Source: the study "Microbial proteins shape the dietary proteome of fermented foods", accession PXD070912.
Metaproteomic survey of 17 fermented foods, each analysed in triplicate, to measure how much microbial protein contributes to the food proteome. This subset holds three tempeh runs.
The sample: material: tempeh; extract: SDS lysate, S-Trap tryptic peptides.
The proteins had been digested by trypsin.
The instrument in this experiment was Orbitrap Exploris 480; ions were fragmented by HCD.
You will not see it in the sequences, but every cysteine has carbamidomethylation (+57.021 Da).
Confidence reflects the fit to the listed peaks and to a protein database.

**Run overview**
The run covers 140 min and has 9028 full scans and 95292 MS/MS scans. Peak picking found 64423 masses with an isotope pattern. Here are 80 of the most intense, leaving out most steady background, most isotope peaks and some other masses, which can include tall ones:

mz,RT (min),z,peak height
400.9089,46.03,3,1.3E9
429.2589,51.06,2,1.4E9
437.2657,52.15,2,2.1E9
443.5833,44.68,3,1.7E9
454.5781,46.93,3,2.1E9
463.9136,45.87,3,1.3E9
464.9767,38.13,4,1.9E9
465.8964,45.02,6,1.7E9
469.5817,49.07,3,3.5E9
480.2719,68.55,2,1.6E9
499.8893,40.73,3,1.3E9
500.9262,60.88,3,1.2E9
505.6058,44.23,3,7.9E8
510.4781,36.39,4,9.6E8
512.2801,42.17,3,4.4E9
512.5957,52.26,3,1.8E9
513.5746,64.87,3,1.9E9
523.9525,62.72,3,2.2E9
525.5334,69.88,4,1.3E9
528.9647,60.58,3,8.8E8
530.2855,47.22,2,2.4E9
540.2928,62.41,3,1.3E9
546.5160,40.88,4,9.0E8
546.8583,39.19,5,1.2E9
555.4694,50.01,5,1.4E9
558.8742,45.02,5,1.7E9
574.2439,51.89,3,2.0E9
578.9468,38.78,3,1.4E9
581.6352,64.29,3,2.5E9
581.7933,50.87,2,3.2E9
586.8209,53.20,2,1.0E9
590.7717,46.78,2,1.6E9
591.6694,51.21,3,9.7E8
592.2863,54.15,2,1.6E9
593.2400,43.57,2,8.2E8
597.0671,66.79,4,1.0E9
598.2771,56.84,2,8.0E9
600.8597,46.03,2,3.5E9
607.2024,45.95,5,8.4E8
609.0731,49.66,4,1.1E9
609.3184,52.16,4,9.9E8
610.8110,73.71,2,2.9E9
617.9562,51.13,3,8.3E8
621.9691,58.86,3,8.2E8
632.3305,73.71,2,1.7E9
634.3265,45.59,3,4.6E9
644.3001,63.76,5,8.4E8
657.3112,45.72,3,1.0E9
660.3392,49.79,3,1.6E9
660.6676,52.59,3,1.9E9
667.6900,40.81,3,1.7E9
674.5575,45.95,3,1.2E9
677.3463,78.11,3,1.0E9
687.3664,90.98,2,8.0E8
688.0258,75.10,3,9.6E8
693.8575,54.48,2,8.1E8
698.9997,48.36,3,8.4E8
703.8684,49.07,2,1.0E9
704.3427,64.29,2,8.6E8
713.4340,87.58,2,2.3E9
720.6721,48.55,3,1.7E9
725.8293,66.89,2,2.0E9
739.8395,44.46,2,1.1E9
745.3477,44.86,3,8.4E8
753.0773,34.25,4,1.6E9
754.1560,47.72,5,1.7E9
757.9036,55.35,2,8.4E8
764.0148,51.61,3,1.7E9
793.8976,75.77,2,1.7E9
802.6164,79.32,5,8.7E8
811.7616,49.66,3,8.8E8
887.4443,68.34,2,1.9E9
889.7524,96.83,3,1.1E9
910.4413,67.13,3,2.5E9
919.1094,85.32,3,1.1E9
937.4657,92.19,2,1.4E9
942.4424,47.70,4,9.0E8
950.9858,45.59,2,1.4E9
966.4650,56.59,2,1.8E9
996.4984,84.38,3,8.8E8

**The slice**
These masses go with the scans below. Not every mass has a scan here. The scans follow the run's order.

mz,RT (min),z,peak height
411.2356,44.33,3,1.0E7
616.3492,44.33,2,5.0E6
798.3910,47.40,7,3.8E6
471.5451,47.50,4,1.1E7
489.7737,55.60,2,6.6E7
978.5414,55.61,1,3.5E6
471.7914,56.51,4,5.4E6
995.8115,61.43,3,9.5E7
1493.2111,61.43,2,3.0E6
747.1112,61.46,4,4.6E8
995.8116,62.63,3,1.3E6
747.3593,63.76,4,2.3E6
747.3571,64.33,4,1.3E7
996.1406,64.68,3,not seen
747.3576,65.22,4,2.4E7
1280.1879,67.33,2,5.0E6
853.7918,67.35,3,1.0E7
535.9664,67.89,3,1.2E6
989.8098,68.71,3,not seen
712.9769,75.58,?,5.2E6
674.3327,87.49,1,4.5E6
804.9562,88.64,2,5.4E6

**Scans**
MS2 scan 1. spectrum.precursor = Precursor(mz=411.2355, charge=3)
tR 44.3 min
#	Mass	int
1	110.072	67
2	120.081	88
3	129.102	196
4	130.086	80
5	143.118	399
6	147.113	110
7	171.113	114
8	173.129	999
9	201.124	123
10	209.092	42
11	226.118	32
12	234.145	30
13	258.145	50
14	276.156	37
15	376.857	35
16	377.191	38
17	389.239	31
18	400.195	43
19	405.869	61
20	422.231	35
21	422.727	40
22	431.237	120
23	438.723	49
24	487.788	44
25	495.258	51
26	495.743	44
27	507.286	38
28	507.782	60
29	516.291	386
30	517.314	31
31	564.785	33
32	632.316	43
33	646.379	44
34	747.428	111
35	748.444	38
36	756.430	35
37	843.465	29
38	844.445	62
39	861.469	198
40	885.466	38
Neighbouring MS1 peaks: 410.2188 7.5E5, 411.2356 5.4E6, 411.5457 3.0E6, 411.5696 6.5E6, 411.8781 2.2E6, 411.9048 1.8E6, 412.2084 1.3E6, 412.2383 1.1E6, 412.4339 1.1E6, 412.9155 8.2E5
Candidates:
- SLGLNTEKIEK (confidence 99%)
Assigned peaks:
- 147.113: y1
- 276.156: y2
- 389.239: y3
- 646.379: y5
- 747.428: y6
- 861.469: y7
- 431.237: y7^2
- 516.291: y9^2
- 201.124: b2
- 258.145: b3
- 843.465: b8
- 422.231: b8^2
- 129.102: y1-H2O
- 130.086: y1-NH3
- 844.445: y7-NH3
- 422.727: y7-NH3^2
- 507.286: y9-H2O^2
- 507.782: y9-NH3^2
- 173.129: a2
- 143.118: int LG-CO
- 171.113: int LG

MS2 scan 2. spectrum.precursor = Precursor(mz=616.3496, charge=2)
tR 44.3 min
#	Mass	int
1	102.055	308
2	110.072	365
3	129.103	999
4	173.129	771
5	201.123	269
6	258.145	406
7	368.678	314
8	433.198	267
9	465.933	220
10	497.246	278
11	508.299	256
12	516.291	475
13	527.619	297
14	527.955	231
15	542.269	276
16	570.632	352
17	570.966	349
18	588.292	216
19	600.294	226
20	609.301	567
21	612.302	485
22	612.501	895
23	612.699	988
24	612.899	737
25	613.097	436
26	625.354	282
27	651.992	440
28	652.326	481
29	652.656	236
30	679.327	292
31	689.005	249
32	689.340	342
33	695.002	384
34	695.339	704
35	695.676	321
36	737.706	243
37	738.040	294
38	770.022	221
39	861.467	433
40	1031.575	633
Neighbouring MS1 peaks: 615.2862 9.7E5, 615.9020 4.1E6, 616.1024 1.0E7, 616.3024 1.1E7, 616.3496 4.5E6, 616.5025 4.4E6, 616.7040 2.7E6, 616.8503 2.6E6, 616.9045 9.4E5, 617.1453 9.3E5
Same neutral mass as scan 1, at another charge and at about the same time. Shared peaks include scan 1's b2, b3, y7 and y9^2.
Candidates:
- SLGLNTEKIEK (confidence 90%)
Assigned peaks:
- 861.467: y7
- 1031.575: y9
- 516.291: y9^2
- 201.123: b2
- 258.145: b3
- 129.103: y1-H2O
- 173.129: a2
- 102.055: immonium E

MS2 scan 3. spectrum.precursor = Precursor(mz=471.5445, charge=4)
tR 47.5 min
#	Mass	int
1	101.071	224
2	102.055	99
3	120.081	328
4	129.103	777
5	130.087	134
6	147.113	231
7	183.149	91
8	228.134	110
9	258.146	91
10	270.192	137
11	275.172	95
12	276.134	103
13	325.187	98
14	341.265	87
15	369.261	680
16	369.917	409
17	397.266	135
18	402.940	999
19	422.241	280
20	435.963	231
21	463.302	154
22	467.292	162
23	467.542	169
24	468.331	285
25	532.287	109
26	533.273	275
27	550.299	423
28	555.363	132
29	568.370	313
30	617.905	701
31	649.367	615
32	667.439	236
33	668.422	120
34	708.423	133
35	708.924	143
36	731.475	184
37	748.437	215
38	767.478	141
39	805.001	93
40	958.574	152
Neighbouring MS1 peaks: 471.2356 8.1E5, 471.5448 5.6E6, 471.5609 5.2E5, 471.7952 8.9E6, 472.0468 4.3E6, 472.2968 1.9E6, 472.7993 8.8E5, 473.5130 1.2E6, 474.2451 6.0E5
Candidates:
- RLVVSKNKPLVVQFQK (confidence 99%)
Assigned peaks:
- 147.113: y1
- 275.172: y2
- 422.241: y3
- 550.299: y4
- 649.367: y5
- 325.187: y5^2
- 748.437: y6
- 958.574: y8
- 708.423: y12^2
- 270.192: b2
- 369.261: b3
- 468.331: b4
- 555.363: b5
- 463.302: b8^2
- 568.370: b10^2
- 617.905: b11^2
- 667.439: b12^2
- 731.475: b13^2
- 805.001: b14^2
- 129.103: y1-H2O
- 130.087: y1-NH3
- 258.146: y2-NH3
- 532.287: y4-H2O
- 533.273: y4-NH3
- 341.265: a3
- 467.292: p-NH3^4
- 228.134: int VQ
- 276.134: int QF
- 101.071: immonium Q
- 120.081: immonium F
- 467.542: p-NH3^4 iso1
- 708.924: y12^2 iso1

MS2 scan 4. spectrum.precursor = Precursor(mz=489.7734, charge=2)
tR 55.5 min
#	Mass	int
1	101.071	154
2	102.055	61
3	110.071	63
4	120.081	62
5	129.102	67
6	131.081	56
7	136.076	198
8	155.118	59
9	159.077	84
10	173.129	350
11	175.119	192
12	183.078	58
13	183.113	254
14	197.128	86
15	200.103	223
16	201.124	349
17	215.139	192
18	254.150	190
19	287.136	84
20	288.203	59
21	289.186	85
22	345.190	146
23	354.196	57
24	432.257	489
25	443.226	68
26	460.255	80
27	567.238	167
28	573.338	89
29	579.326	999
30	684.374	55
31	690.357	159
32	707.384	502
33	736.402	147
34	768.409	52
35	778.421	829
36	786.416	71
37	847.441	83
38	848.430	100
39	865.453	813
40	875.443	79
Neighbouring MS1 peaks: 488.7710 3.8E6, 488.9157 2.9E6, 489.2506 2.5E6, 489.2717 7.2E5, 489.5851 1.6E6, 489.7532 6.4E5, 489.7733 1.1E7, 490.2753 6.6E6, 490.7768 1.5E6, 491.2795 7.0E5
Candidates:
- LSAQFGSLR (confidence 99%)
Assigned peaks:
- 175.119: y1
- 288.203: y2
- 432.257: y4
- 579.326: y5
- 707.384: y6
- 354.196: y6^2
- 778.421: y7
- 865.453: y8
- 201.124: b2
- 690.357: y6-NH3
- 345.190: y6-H2O^2
- 847.441: y8-H2O
- 848.430: y8-NH3
- 183.113: b2-H2O
- 254.150: b3-H2O
- 786.416: b8-H2O
- 173.129: a2
- 131.081: int SA-CO
- 159.077: int SA
- 200.103: int AQ
- 287.136: int SAQ
- 101.071: immonium Q
- 120.081: immonium F

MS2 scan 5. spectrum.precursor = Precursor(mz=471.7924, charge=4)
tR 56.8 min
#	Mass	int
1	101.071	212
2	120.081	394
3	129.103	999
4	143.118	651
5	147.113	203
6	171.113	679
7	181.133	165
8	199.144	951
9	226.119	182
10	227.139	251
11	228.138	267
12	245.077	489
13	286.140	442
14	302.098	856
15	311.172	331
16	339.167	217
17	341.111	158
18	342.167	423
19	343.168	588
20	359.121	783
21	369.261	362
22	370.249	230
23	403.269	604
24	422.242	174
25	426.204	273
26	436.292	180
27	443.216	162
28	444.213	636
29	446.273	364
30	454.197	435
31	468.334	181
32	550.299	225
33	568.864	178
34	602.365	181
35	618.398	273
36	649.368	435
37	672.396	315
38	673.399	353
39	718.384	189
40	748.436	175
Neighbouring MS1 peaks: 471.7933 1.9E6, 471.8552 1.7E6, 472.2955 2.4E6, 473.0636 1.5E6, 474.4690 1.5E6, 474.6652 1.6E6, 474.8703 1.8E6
Relative to scan 3, the neutral mass is about 0.99 Da heavier. Shared peaks include that scan's b3, b4, y1, y3, y4, y5 and y6. Shifted by that mass, divided by the ion's charge: scan 3's b10^2 to 568.864, b11^2 to 618.398.
Candidates:
- RLVVSKN(+0.98)KPLVVQFQK (confidence 80%)
- another sequence or form (confidence 20%)
Assigned peaks:
- 147.113: y1
- 422.242: y3
- 550.299: y4
- 649.368: y5
- 748.436: y6
- 369.261: b3
- 468.334: b4
- 568.864: b10^2
- 618.398: b11^2
- 129.103: y1-H2O
- 101.071: immonium Q
- 120.081: immonium F

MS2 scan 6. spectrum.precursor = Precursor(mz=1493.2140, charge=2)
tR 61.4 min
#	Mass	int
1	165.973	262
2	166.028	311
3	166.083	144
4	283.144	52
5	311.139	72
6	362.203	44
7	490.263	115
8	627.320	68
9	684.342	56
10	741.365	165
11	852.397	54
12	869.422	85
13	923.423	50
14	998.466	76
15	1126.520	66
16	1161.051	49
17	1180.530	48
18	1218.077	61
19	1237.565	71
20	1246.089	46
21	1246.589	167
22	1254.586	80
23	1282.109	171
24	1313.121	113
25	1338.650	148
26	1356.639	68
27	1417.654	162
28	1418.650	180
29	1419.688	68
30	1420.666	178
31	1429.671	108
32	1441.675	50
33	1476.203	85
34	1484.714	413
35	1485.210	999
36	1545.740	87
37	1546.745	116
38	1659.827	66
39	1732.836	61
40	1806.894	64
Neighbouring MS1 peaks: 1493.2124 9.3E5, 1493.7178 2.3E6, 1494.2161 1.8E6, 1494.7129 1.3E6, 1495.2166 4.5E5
Candidates:
- FYLAGNQEQEFLKYQQEQGGHQSQK (confidence 99%)
Assigned peaks:
- 362.203: y3
- 490.263: y4
- 627.320: y5
- 684.342: y6
- 741.365: y7
- 869.422: y8
- 998.466: y9
- 1126.520: y10
- 1254.586: y11
- 1417.654: y12
- 1545.740: y13
- 1246.089: y21^2
- 1419.688: y24^2
- 311.139: b2
- 923.423: b8
- 1180.530: b10
- 852.397: y8-NH3
- 1237.565: y11-NH3
- 283.144: a2
- 1484.714: p-NH3^2
- 1418.650: y12 iso1
- 1485.210: p-NH3^2 iso1
- 1546.745: y13 iso1

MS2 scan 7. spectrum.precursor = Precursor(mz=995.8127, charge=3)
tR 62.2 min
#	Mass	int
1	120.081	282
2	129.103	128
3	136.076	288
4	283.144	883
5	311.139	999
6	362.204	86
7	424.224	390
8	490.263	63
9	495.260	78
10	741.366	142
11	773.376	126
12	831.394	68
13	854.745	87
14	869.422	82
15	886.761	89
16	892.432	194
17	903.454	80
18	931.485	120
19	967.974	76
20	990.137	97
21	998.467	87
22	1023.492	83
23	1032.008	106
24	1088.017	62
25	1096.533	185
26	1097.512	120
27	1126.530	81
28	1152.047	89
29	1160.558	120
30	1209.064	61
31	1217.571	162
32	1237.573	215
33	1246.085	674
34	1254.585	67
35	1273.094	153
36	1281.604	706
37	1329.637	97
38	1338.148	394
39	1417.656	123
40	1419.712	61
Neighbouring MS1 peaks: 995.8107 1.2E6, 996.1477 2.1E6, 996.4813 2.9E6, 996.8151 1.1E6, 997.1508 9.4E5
The same neutral mass as scan 6, at another charge. Recurring here: that scan's y4, y7, y8, y9, y10, y11, y12 and y21^2.
Candidates:
- FYLAGNQEQEFLKYQQEQGGHQSQK (confidence 99%)
Assigned peaks:
- 362.204: y3
- 490.263: y4
- 741.366: y7
- 869.422: y8
- 998.467: y9
- 1126.530: y10
- 1254.585: y11
- 1417.656: y12
- 773.376: y13^2
- 903.454: y15^2
- 967.974: y16^2
- 1032.008: y17^2
- 1096.533: y18^2
- 1160.558: y19^2
- 1217.571: y20^2
- 1246.085: y21^2
- 1281.604: y22^2
- 854.745: y22^3
- 1338.148: y23^2
- 892.432: y23^3
- 311.139: b2
- 424.224: b3
- 495.260: b4
- 129.103: y1-H2O
- 1023.492: y17-NH3^2
- 1088.017: y18-NH3^2
- 1152.047: y19-NH3^2
- 1209.064: y20-NH3^2
- 1273.094: y22-NH3^2
- 1329.637: y23-NH3^2
- 283.144: a2
- 990.137: p-NH3^3
- 120.081: immonium F
- 136.076: immonium Y

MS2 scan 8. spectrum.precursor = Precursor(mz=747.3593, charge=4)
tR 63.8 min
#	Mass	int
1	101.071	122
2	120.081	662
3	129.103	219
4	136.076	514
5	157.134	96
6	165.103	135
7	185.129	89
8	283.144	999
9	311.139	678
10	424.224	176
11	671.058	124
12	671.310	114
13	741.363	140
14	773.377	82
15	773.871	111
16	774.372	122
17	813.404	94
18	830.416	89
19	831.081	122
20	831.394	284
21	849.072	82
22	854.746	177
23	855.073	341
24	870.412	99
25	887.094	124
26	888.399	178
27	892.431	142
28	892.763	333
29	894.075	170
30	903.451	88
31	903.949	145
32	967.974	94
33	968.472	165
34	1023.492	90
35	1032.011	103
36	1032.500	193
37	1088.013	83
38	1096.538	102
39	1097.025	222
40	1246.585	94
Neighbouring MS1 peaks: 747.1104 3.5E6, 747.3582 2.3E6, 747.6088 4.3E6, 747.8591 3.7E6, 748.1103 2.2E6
Compared with scan 7, the neutral mass is about 0.99 Da heavier. Shared peaks include that scan's b2, b3 and y7. Moved by the same mass, divided by the ion's charge: that scan's y8 to 870.412, y13^2 to 773.871, y15^2 to 903.949, y16^2 to 968.472, y17^2 to 1032.500.
Candidates:
- FYLAGNQEQEFLKYQQEQ(+0.98)GGHQSQK (confidence 75%)
- another sequence or form (confidence 25%)
Assigned peaks:
- 741.363: y7
- 870.412: y8
- 773.871: y13^2
- 830.416: y14^2
- 903.949: y15^2
- 968.472: y16^2
- 1032.500: y17^2
- 1097.025: y18^2
- 774.372: y19^3
- 1246.585: y21^2
- 831.394: y21^3
- 855.073: y22^3
- 892.763: y23^3
- 311.139: b2
- 424.224: b3
- 129.103: y1-H2O
- 1023.492: y17-H2O^2
- 1088.013: y18-H2O^2
- 283.144: a2
- 157.134: int LA-CO
- 185.129: int LA
- 101.071: immonium Q
- 120.081: immonium F
- 136.076: immonium Y

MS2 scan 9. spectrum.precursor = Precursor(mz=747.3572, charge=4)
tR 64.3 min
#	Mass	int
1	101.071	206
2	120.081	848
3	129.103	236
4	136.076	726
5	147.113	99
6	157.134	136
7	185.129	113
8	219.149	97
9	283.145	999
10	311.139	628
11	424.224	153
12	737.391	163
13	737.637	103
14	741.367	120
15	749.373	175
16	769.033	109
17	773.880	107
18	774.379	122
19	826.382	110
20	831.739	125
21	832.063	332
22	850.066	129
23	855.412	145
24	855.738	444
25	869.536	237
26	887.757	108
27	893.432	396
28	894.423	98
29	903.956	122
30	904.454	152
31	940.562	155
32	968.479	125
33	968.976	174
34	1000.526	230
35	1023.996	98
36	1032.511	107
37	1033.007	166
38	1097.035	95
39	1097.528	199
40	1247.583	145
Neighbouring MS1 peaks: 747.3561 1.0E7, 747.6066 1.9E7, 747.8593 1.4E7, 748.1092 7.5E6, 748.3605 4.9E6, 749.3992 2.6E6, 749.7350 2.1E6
Candidates:
- FYLAGNQEQEFLKYQQEQ(+0.98)GGHQSQK (confidence 30%)
- FYLAGNQEQEFLKYQ(+0.98)QEQGGHQSQK (confidence 25%)
- FYLAGNQEQEFLKYQQ(+0.98)EQGGHQSQK (confidence 25%)
- another sequence or form (confidence 20%)
Assigned peaks, taking the likeliest candidate:
- 147.113: y1
- 741.367: y7
- 773.880: y13^2
- 903.956: y15^2
- 968.479: y16^2
- 1032.511: y17^2
- 1097.035: y18^2
- 774.379: y19^3
- 311.139: b2
- 424.224: b3
- 129.103: y1-H2O
- 1023.996: y17-NH3^2
- 283.145: a2
- 101.071: immonium Q
- 120.081: immonium F
- 136.076: immonium Y
- 904.454: y15^2 iso1
- 968.976: y16^2 iso1
- 1033.007: y17^2 iso1
- 1097.528: y18^2 iso1

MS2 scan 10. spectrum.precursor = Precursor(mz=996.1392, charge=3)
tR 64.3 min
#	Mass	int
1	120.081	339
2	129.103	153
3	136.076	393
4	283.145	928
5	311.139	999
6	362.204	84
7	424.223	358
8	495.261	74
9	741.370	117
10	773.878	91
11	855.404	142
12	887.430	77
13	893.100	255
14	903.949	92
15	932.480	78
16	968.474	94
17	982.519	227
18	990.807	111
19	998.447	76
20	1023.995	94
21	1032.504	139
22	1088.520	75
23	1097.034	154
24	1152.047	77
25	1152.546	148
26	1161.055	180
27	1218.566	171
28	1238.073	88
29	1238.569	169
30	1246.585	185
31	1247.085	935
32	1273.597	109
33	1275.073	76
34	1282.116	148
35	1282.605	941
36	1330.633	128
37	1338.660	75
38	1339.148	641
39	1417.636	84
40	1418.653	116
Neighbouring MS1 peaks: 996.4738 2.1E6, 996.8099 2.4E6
Candidates:
- FYLAGNQEQEFLKYQQEQ(+0.98)GGHQSQK (confidence 40%)
- FYLAGNQEQEFLKYQQ(+0.98)EQGGHQSQK (confidence 35%)
- FYLAGNQEQEFLKYQ(+0.98)QEQGGHQSQK (confidence 20%)
Assigned peaks, taking the likeliest candidate:
- 362.204: y3
- 741.370: y7
- 1418.653: y12
- 773.878: y13^2
- 903.949: y15^2
- 968.474: y16^2
- 1032.504: y17^2
- 1097.034: y18^2
- 1161.055: y19^2
- 1246.585: y21^2
- 1282.116: y22^2
- 1338.660: y23^2
- 311.139: b2
- 424.223: b3
- 495.261: b4
- 1152.047: b19^2
- 129.103: y1-H2O
- 1238.569: y11-NH3
- 1023.995: y17-NH3^2
- 1088.520: y18-NH3^2
- 1152.546: y19-NH3^2
- 1238.073: y21-NH3^2
- 1273.597: y22-NH3^2
- 283.145: a2
- 120.081: immonium F
- 136.076: immonium Y

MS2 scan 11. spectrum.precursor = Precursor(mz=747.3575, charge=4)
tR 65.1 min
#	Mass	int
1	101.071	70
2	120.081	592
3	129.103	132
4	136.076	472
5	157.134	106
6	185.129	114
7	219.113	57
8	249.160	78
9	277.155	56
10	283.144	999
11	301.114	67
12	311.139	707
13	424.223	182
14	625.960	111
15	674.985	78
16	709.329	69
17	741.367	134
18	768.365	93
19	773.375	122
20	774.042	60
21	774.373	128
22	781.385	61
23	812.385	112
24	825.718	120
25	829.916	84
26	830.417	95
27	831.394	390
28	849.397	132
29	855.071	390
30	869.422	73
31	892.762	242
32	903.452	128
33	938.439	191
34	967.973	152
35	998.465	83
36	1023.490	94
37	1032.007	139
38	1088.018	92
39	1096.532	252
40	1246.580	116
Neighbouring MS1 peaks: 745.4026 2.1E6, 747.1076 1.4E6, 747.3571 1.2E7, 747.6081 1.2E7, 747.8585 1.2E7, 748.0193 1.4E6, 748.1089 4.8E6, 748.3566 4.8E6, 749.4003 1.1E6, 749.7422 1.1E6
Relative to scan 7, this peptide measures about 0.98 Da heavier. The peaks in common include that scan's y7, y8, y9, y13^2, y15^2, y16^2, y17^2 and y18^2. Shifted by that mass, divided by the ion's charge: scan 7's y21^2 to 1246.580, y22^3 to 855.071, y23^3 to 892.762.
Candidates:
- FYLAGN(+0.98)QEQEFLKYQQEQGGHQSQK (confidence 65%)
- FYLAGNQ(+0.98)EQEFLKYQQEQGGHQSQK (confidence 15%)
- FYLAGNQEQEFLKYQQEQGGHQSQK picked at isotope +1 (confidence 10%)
Assigned peaks, taking the likeliest candidate:
- 741.367: y7
- 869.422: y8
- 998.465: y9
- 709.329: y12^2
- 773.375: y13^2
- 829.916: y14^2
- 903.452: y15^2
- 967.973: y16^2
- 1032.007: y17^2
- 1096.532: y18^2
- 774.042: y19^3
- 812.385: y20^3
- 1246.580: y21^2
- 831.394: y21^3
- 855.071: y22^3
- 892.762: y23^3
- 311.139: b2
- 424.223: b3
- 129.103: y1-H2O
- 1023.490: y17-NH3^2
- 1088.018: y18-NH3^2
- 283.144: a2
- 157.134: int LA-CO
- 185.129: int LA
- 249.160: int YL-CO
- 277.155: int YL
- 301.114: int GN(+0.98)Q
- 101.071: immonium Q
- 120.081: immonium F
- 136.076: immonium Y
- 774.373: y19^3 iso1
- 830.417: y14^2 iso1

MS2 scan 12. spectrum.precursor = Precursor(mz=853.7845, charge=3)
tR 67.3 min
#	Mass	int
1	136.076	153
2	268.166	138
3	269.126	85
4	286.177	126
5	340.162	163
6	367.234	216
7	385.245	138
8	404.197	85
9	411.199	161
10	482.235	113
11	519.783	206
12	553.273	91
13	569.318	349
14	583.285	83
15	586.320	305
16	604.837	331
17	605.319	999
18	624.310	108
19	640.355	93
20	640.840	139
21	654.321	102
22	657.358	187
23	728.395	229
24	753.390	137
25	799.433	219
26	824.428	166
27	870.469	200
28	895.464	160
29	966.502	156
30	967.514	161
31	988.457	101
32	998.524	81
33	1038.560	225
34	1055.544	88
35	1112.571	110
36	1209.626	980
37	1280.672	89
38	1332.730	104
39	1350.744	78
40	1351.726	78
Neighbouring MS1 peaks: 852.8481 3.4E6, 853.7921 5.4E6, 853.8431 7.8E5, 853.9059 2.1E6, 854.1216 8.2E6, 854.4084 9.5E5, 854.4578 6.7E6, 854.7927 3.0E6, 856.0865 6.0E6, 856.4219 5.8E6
Candidates:
- LATVPSGGGGAVAVAAAPGGGAAAAAPAAEAK (confidence 90%)
Assigned peaks:
- 586.320: y6
- 657.358: y7
- 728.395: y8
- 799.433: y9
- 870.469: y10
- 998.524: y12
- 1055.544: y13
- 1112.571: y14
- 1209.626: y15
- 605.319: y15^2
- 1280.672: y16
- 640.840: y16^2
- 286.177: b3
- 385.245: b4
- 967.514: b12
- 1038.560: b13
- 1350.744: b17
- 268.166: b3-H2O
- 367.234: b4-H2O
- 1332.730: b17-H2O
- 269.126: int PGGG
- 340.162: int PGGGA
- 411.199: int PGGGAA

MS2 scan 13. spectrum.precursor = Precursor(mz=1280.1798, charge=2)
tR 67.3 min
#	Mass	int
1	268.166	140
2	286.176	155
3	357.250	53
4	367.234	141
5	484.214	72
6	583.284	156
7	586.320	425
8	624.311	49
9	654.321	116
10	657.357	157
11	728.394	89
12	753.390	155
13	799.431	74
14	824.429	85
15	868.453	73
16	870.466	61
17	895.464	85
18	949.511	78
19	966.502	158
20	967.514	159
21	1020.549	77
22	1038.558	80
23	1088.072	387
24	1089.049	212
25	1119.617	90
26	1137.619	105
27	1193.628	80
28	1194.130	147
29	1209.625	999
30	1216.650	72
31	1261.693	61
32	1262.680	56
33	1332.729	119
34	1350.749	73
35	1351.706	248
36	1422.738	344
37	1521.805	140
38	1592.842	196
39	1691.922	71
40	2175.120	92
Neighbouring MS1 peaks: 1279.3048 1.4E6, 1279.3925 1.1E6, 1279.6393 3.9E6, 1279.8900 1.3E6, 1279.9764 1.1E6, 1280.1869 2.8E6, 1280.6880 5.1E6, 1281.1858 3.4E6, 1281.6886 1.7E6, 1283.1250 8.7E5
The same neutral mass as scan 12, at another charge and at about the same time. The peaks in common include scan 12's b13, b17, y6, y7, y8, y9, y10 and y15.
Candidates:
- LATVPSGGGGAVAVAAAPGGGAAAAAPAAEAK (confidence 90%)
Assigned peaks:
- 586.320: y6
- 657.357: y7
- 728.394: y8
- 799.431: y9
- 870.466: y10
- 1209.625: y15
- 1351.706: y17
- 1422.738: y18
- 1521.805: y19
- 1592.842: y20
- 1691.922: y21
- 2175.120: y28
- 1088.072: y28^2
- 286.176: b3
- 868.453: b11
- 967.514: b12
- 1038.558: b13
- 1137.619: b14
- 1350.749: b17
- 268.166: b3-H2O
- 367.234: b4-H2O
- 949.511: b12-H2O
- 1020.549: b13-H2O
- 1119.617: b14-H2O
- 1261.693: b16-H2O
- 1332.729: b17-H2O

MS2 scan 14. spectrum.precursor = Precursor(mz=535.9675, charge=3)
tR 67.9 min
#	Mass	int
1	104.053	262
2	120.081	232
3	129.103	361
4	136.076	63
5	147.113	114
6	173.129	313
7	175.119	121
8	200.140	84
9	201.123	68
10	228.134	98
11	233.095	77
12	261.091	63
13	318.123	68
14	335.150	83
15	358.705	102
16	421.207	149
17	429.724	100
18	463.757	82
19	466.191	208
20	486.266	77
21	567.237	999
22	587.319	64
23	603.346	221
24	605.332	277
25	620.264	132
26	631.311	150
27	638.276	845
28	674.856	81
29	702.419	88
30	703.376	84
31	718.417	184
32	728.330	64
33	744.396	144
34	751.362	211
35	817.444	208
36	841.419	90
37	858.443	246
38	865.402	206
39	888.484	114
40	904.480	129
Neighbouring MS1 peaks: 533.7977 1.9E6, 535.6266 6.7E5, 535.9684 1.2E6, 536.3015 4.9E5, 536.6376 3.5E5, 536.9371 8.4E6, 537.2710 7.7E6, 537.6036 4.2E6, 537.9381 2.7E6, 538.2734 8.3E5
Candidates:
- KSELFLADVNTQLK (confidence 90%)
Assigned peaks:
- 147.113: y1
- 603.346: y5
- 702.419: y6
- 817.444: y7
- 888.484: y8
- 605.332: b5
- 718.417: b6
- 904.480: b8
- 129.103: y1-H2O
- 587.319: b5-H2O
- 120.081: immonium F
Probably mixed in: MEKELINLATMCR, charge 3, m/z 536.94; its peaks: y1 175.119, b2 261.091, y2 335.150, y3 466.191, y4 567.237, b5 631.311, y5 638.276, b6 744.396, y6 751.362, b7 858.443, y7 865.402

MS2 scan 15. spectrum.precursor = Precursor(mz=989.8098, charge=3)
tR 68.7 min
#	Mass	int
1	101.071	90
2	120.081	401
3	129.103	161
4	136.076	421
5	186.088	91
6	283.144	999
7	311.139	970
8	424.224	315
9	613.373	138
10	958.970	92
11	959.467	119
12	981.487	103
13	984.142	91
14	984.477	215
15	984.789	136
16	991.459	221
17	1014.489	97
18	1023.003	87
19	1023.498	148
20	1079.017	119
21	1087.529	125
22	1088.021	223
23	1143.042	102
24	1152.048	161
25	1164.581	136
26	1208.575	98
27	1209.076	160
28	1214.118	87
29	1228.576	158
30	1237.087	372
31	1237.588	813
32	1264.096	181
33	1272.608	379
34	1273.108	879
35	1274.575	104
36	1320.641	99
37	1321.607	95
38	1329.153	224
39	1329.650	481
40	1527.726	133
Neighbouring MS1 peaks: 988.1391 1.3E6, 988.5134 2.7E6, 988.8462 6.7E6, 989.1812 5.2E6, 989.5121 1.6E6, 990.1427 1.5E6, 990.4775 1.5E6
Candidates:
- FYLAGNQEQEFLKYQQEQGGHQS(-18.01)QK (confidence 25%)
- FYLAGNQEQEFLKYQQE(-18.01)QGGHQSQK (confidence 10%)
- another sequence or form (confidence 65%)
Assigned peaks, taking the likeliest candidate:
- 1527.726: y13
- 958.970: y16^2
- 1023.003: y17^2
- 1087.529: y18^2
- 1208.575: y20^2
- 1237.087: y21^2
- 1272.608: y22^2
- 1329.153: y23^2
- 311.139: b2
- 424.224: b3
- 129.103: y1-H2O
- 1014.489: y17-NH3^2
- 1079.017: y18-NH3^2
- 1228.576: y21-NH3^2
- 1264.096: y22-NH3^2
- 1320.641: y23-NH3^2
- 1143.042: b19-NH3^2
- 283.144: a2
- 984.142: p-NH3^3
- 186.088: int QG
- 101.071: immonium Q
- 120.081: immonium F
- 136.076: immonium Y
- 959.467: y16^2 iso1
- 984.477: p-NH3^3 iso1
- 1023.498: y17^2 iso1
- 1209.076: y20^2 iso1
- 1237.588: y21^2 iso1
- 1273.108: y22^2 iso1
- 1329.650: y23^2 iso1

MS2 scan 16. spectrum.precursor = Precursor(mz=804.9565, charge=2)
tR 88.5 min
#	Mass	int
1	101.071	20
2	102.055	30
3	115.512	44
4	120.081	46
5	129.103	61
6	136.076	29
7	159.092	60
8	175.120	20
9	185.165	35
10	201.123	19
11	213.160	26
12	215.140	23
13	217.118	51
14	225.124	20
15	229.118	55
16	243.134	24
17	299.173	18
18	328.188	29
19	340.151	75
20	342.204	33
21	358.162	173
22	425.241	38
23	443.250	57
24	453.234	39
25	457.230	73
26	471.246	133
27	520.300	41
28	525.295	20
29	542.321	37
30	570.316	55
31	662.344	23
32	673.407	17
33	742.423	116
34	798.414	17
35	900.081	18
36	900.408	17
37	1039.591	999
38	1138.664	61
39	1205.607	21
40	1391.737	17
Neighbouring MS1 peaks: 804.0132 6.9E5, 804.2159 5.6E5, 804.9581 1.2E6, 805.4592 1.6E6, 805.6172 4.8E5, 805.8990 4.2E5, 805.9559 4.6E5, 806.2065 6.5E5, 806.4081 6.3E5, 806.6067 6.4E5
Candidates:
- ELDLVPTVPQASLAR (confidence 90%)
Assigned peaks:
- 175.120: y1
- 742.423: y7
- 1039.591: y10
- 520.300: y10^2
- 1138.664: y11
- 243.134: b2
- 358.162: b3
- 471.246: b4
- 570.316: b5
- 225.124: b2-H2O
- 340.151: b3-H2O
- 453.234: b4-H2O
- 102.055: a1
- 215.140: a2
- 443.250: a4
- 542.321: a5
- 185.165: int LV-CO
- 201.123: int TV
- 213.160: int LV
- 229.118: int LD
- 328.188: int DLV
- 342.204: int LDL
- 425.241: int DLVP
- 101.071: immonium Q

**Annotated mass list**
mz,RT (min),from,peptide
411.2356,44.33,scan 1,SLGLNTEKIEK
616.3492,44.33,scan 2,SLGLNTEKIEK
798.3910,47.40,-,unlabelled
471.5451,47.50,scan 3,RLVVSKNKPLVVQFQK
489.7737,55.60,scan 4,LSAQFGSLR
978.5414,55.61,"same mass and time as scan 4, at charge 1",LSAQFGSLR
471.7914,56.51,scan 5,RLVVSKN(+0.98)KPLVVQFQK (uncertain)
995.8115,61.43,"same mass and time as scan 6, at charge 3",FYLAGNQEQEFLKYQQEQGGHQSQK
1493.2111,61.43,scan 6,FYLAGNQEQEFLKYQQEQGGHQSQK
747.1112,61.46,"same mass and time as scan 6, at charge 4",FYLAGNQEQEFLKYQQEQGGHQSQK
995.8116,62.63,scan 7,FYLAGNQEQEFLKYQQEQGGHQSQK
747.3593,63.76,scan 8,FYLAGNQEQEFLKYQQEQ(+0.98)GGHQSQK (uncertain)
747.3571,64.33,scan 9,FYLAGNQEQEFLKYQQEQ(+0.98)GGHQSQK (only a guess)
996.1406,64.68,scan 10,FYLAGNQEQEFLKYQQEQ(+0.98)GGHQSQK (site uncertain)
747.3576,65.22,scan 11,FYLAGN(+0.98)QEQEFLKYQQEQGGHQSQK (modification uncertain)
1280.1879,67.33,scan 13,LATVPSGGGGAVAVAAAPGGGAAAAAPAAEAK
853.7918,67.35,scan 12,LATVPSGGGGAVAVAAAPGGGAAAAAPAAEAK
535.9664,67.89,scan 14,KSELFLADVNTQLK
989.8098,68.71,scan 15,FYLAGNQEQEFLKYQQEQGGHQS(-18.01)QK (only a guess)
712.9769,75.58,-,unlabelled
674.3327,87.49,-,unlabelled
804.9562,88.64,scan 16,ELDLVPTVPQASLAR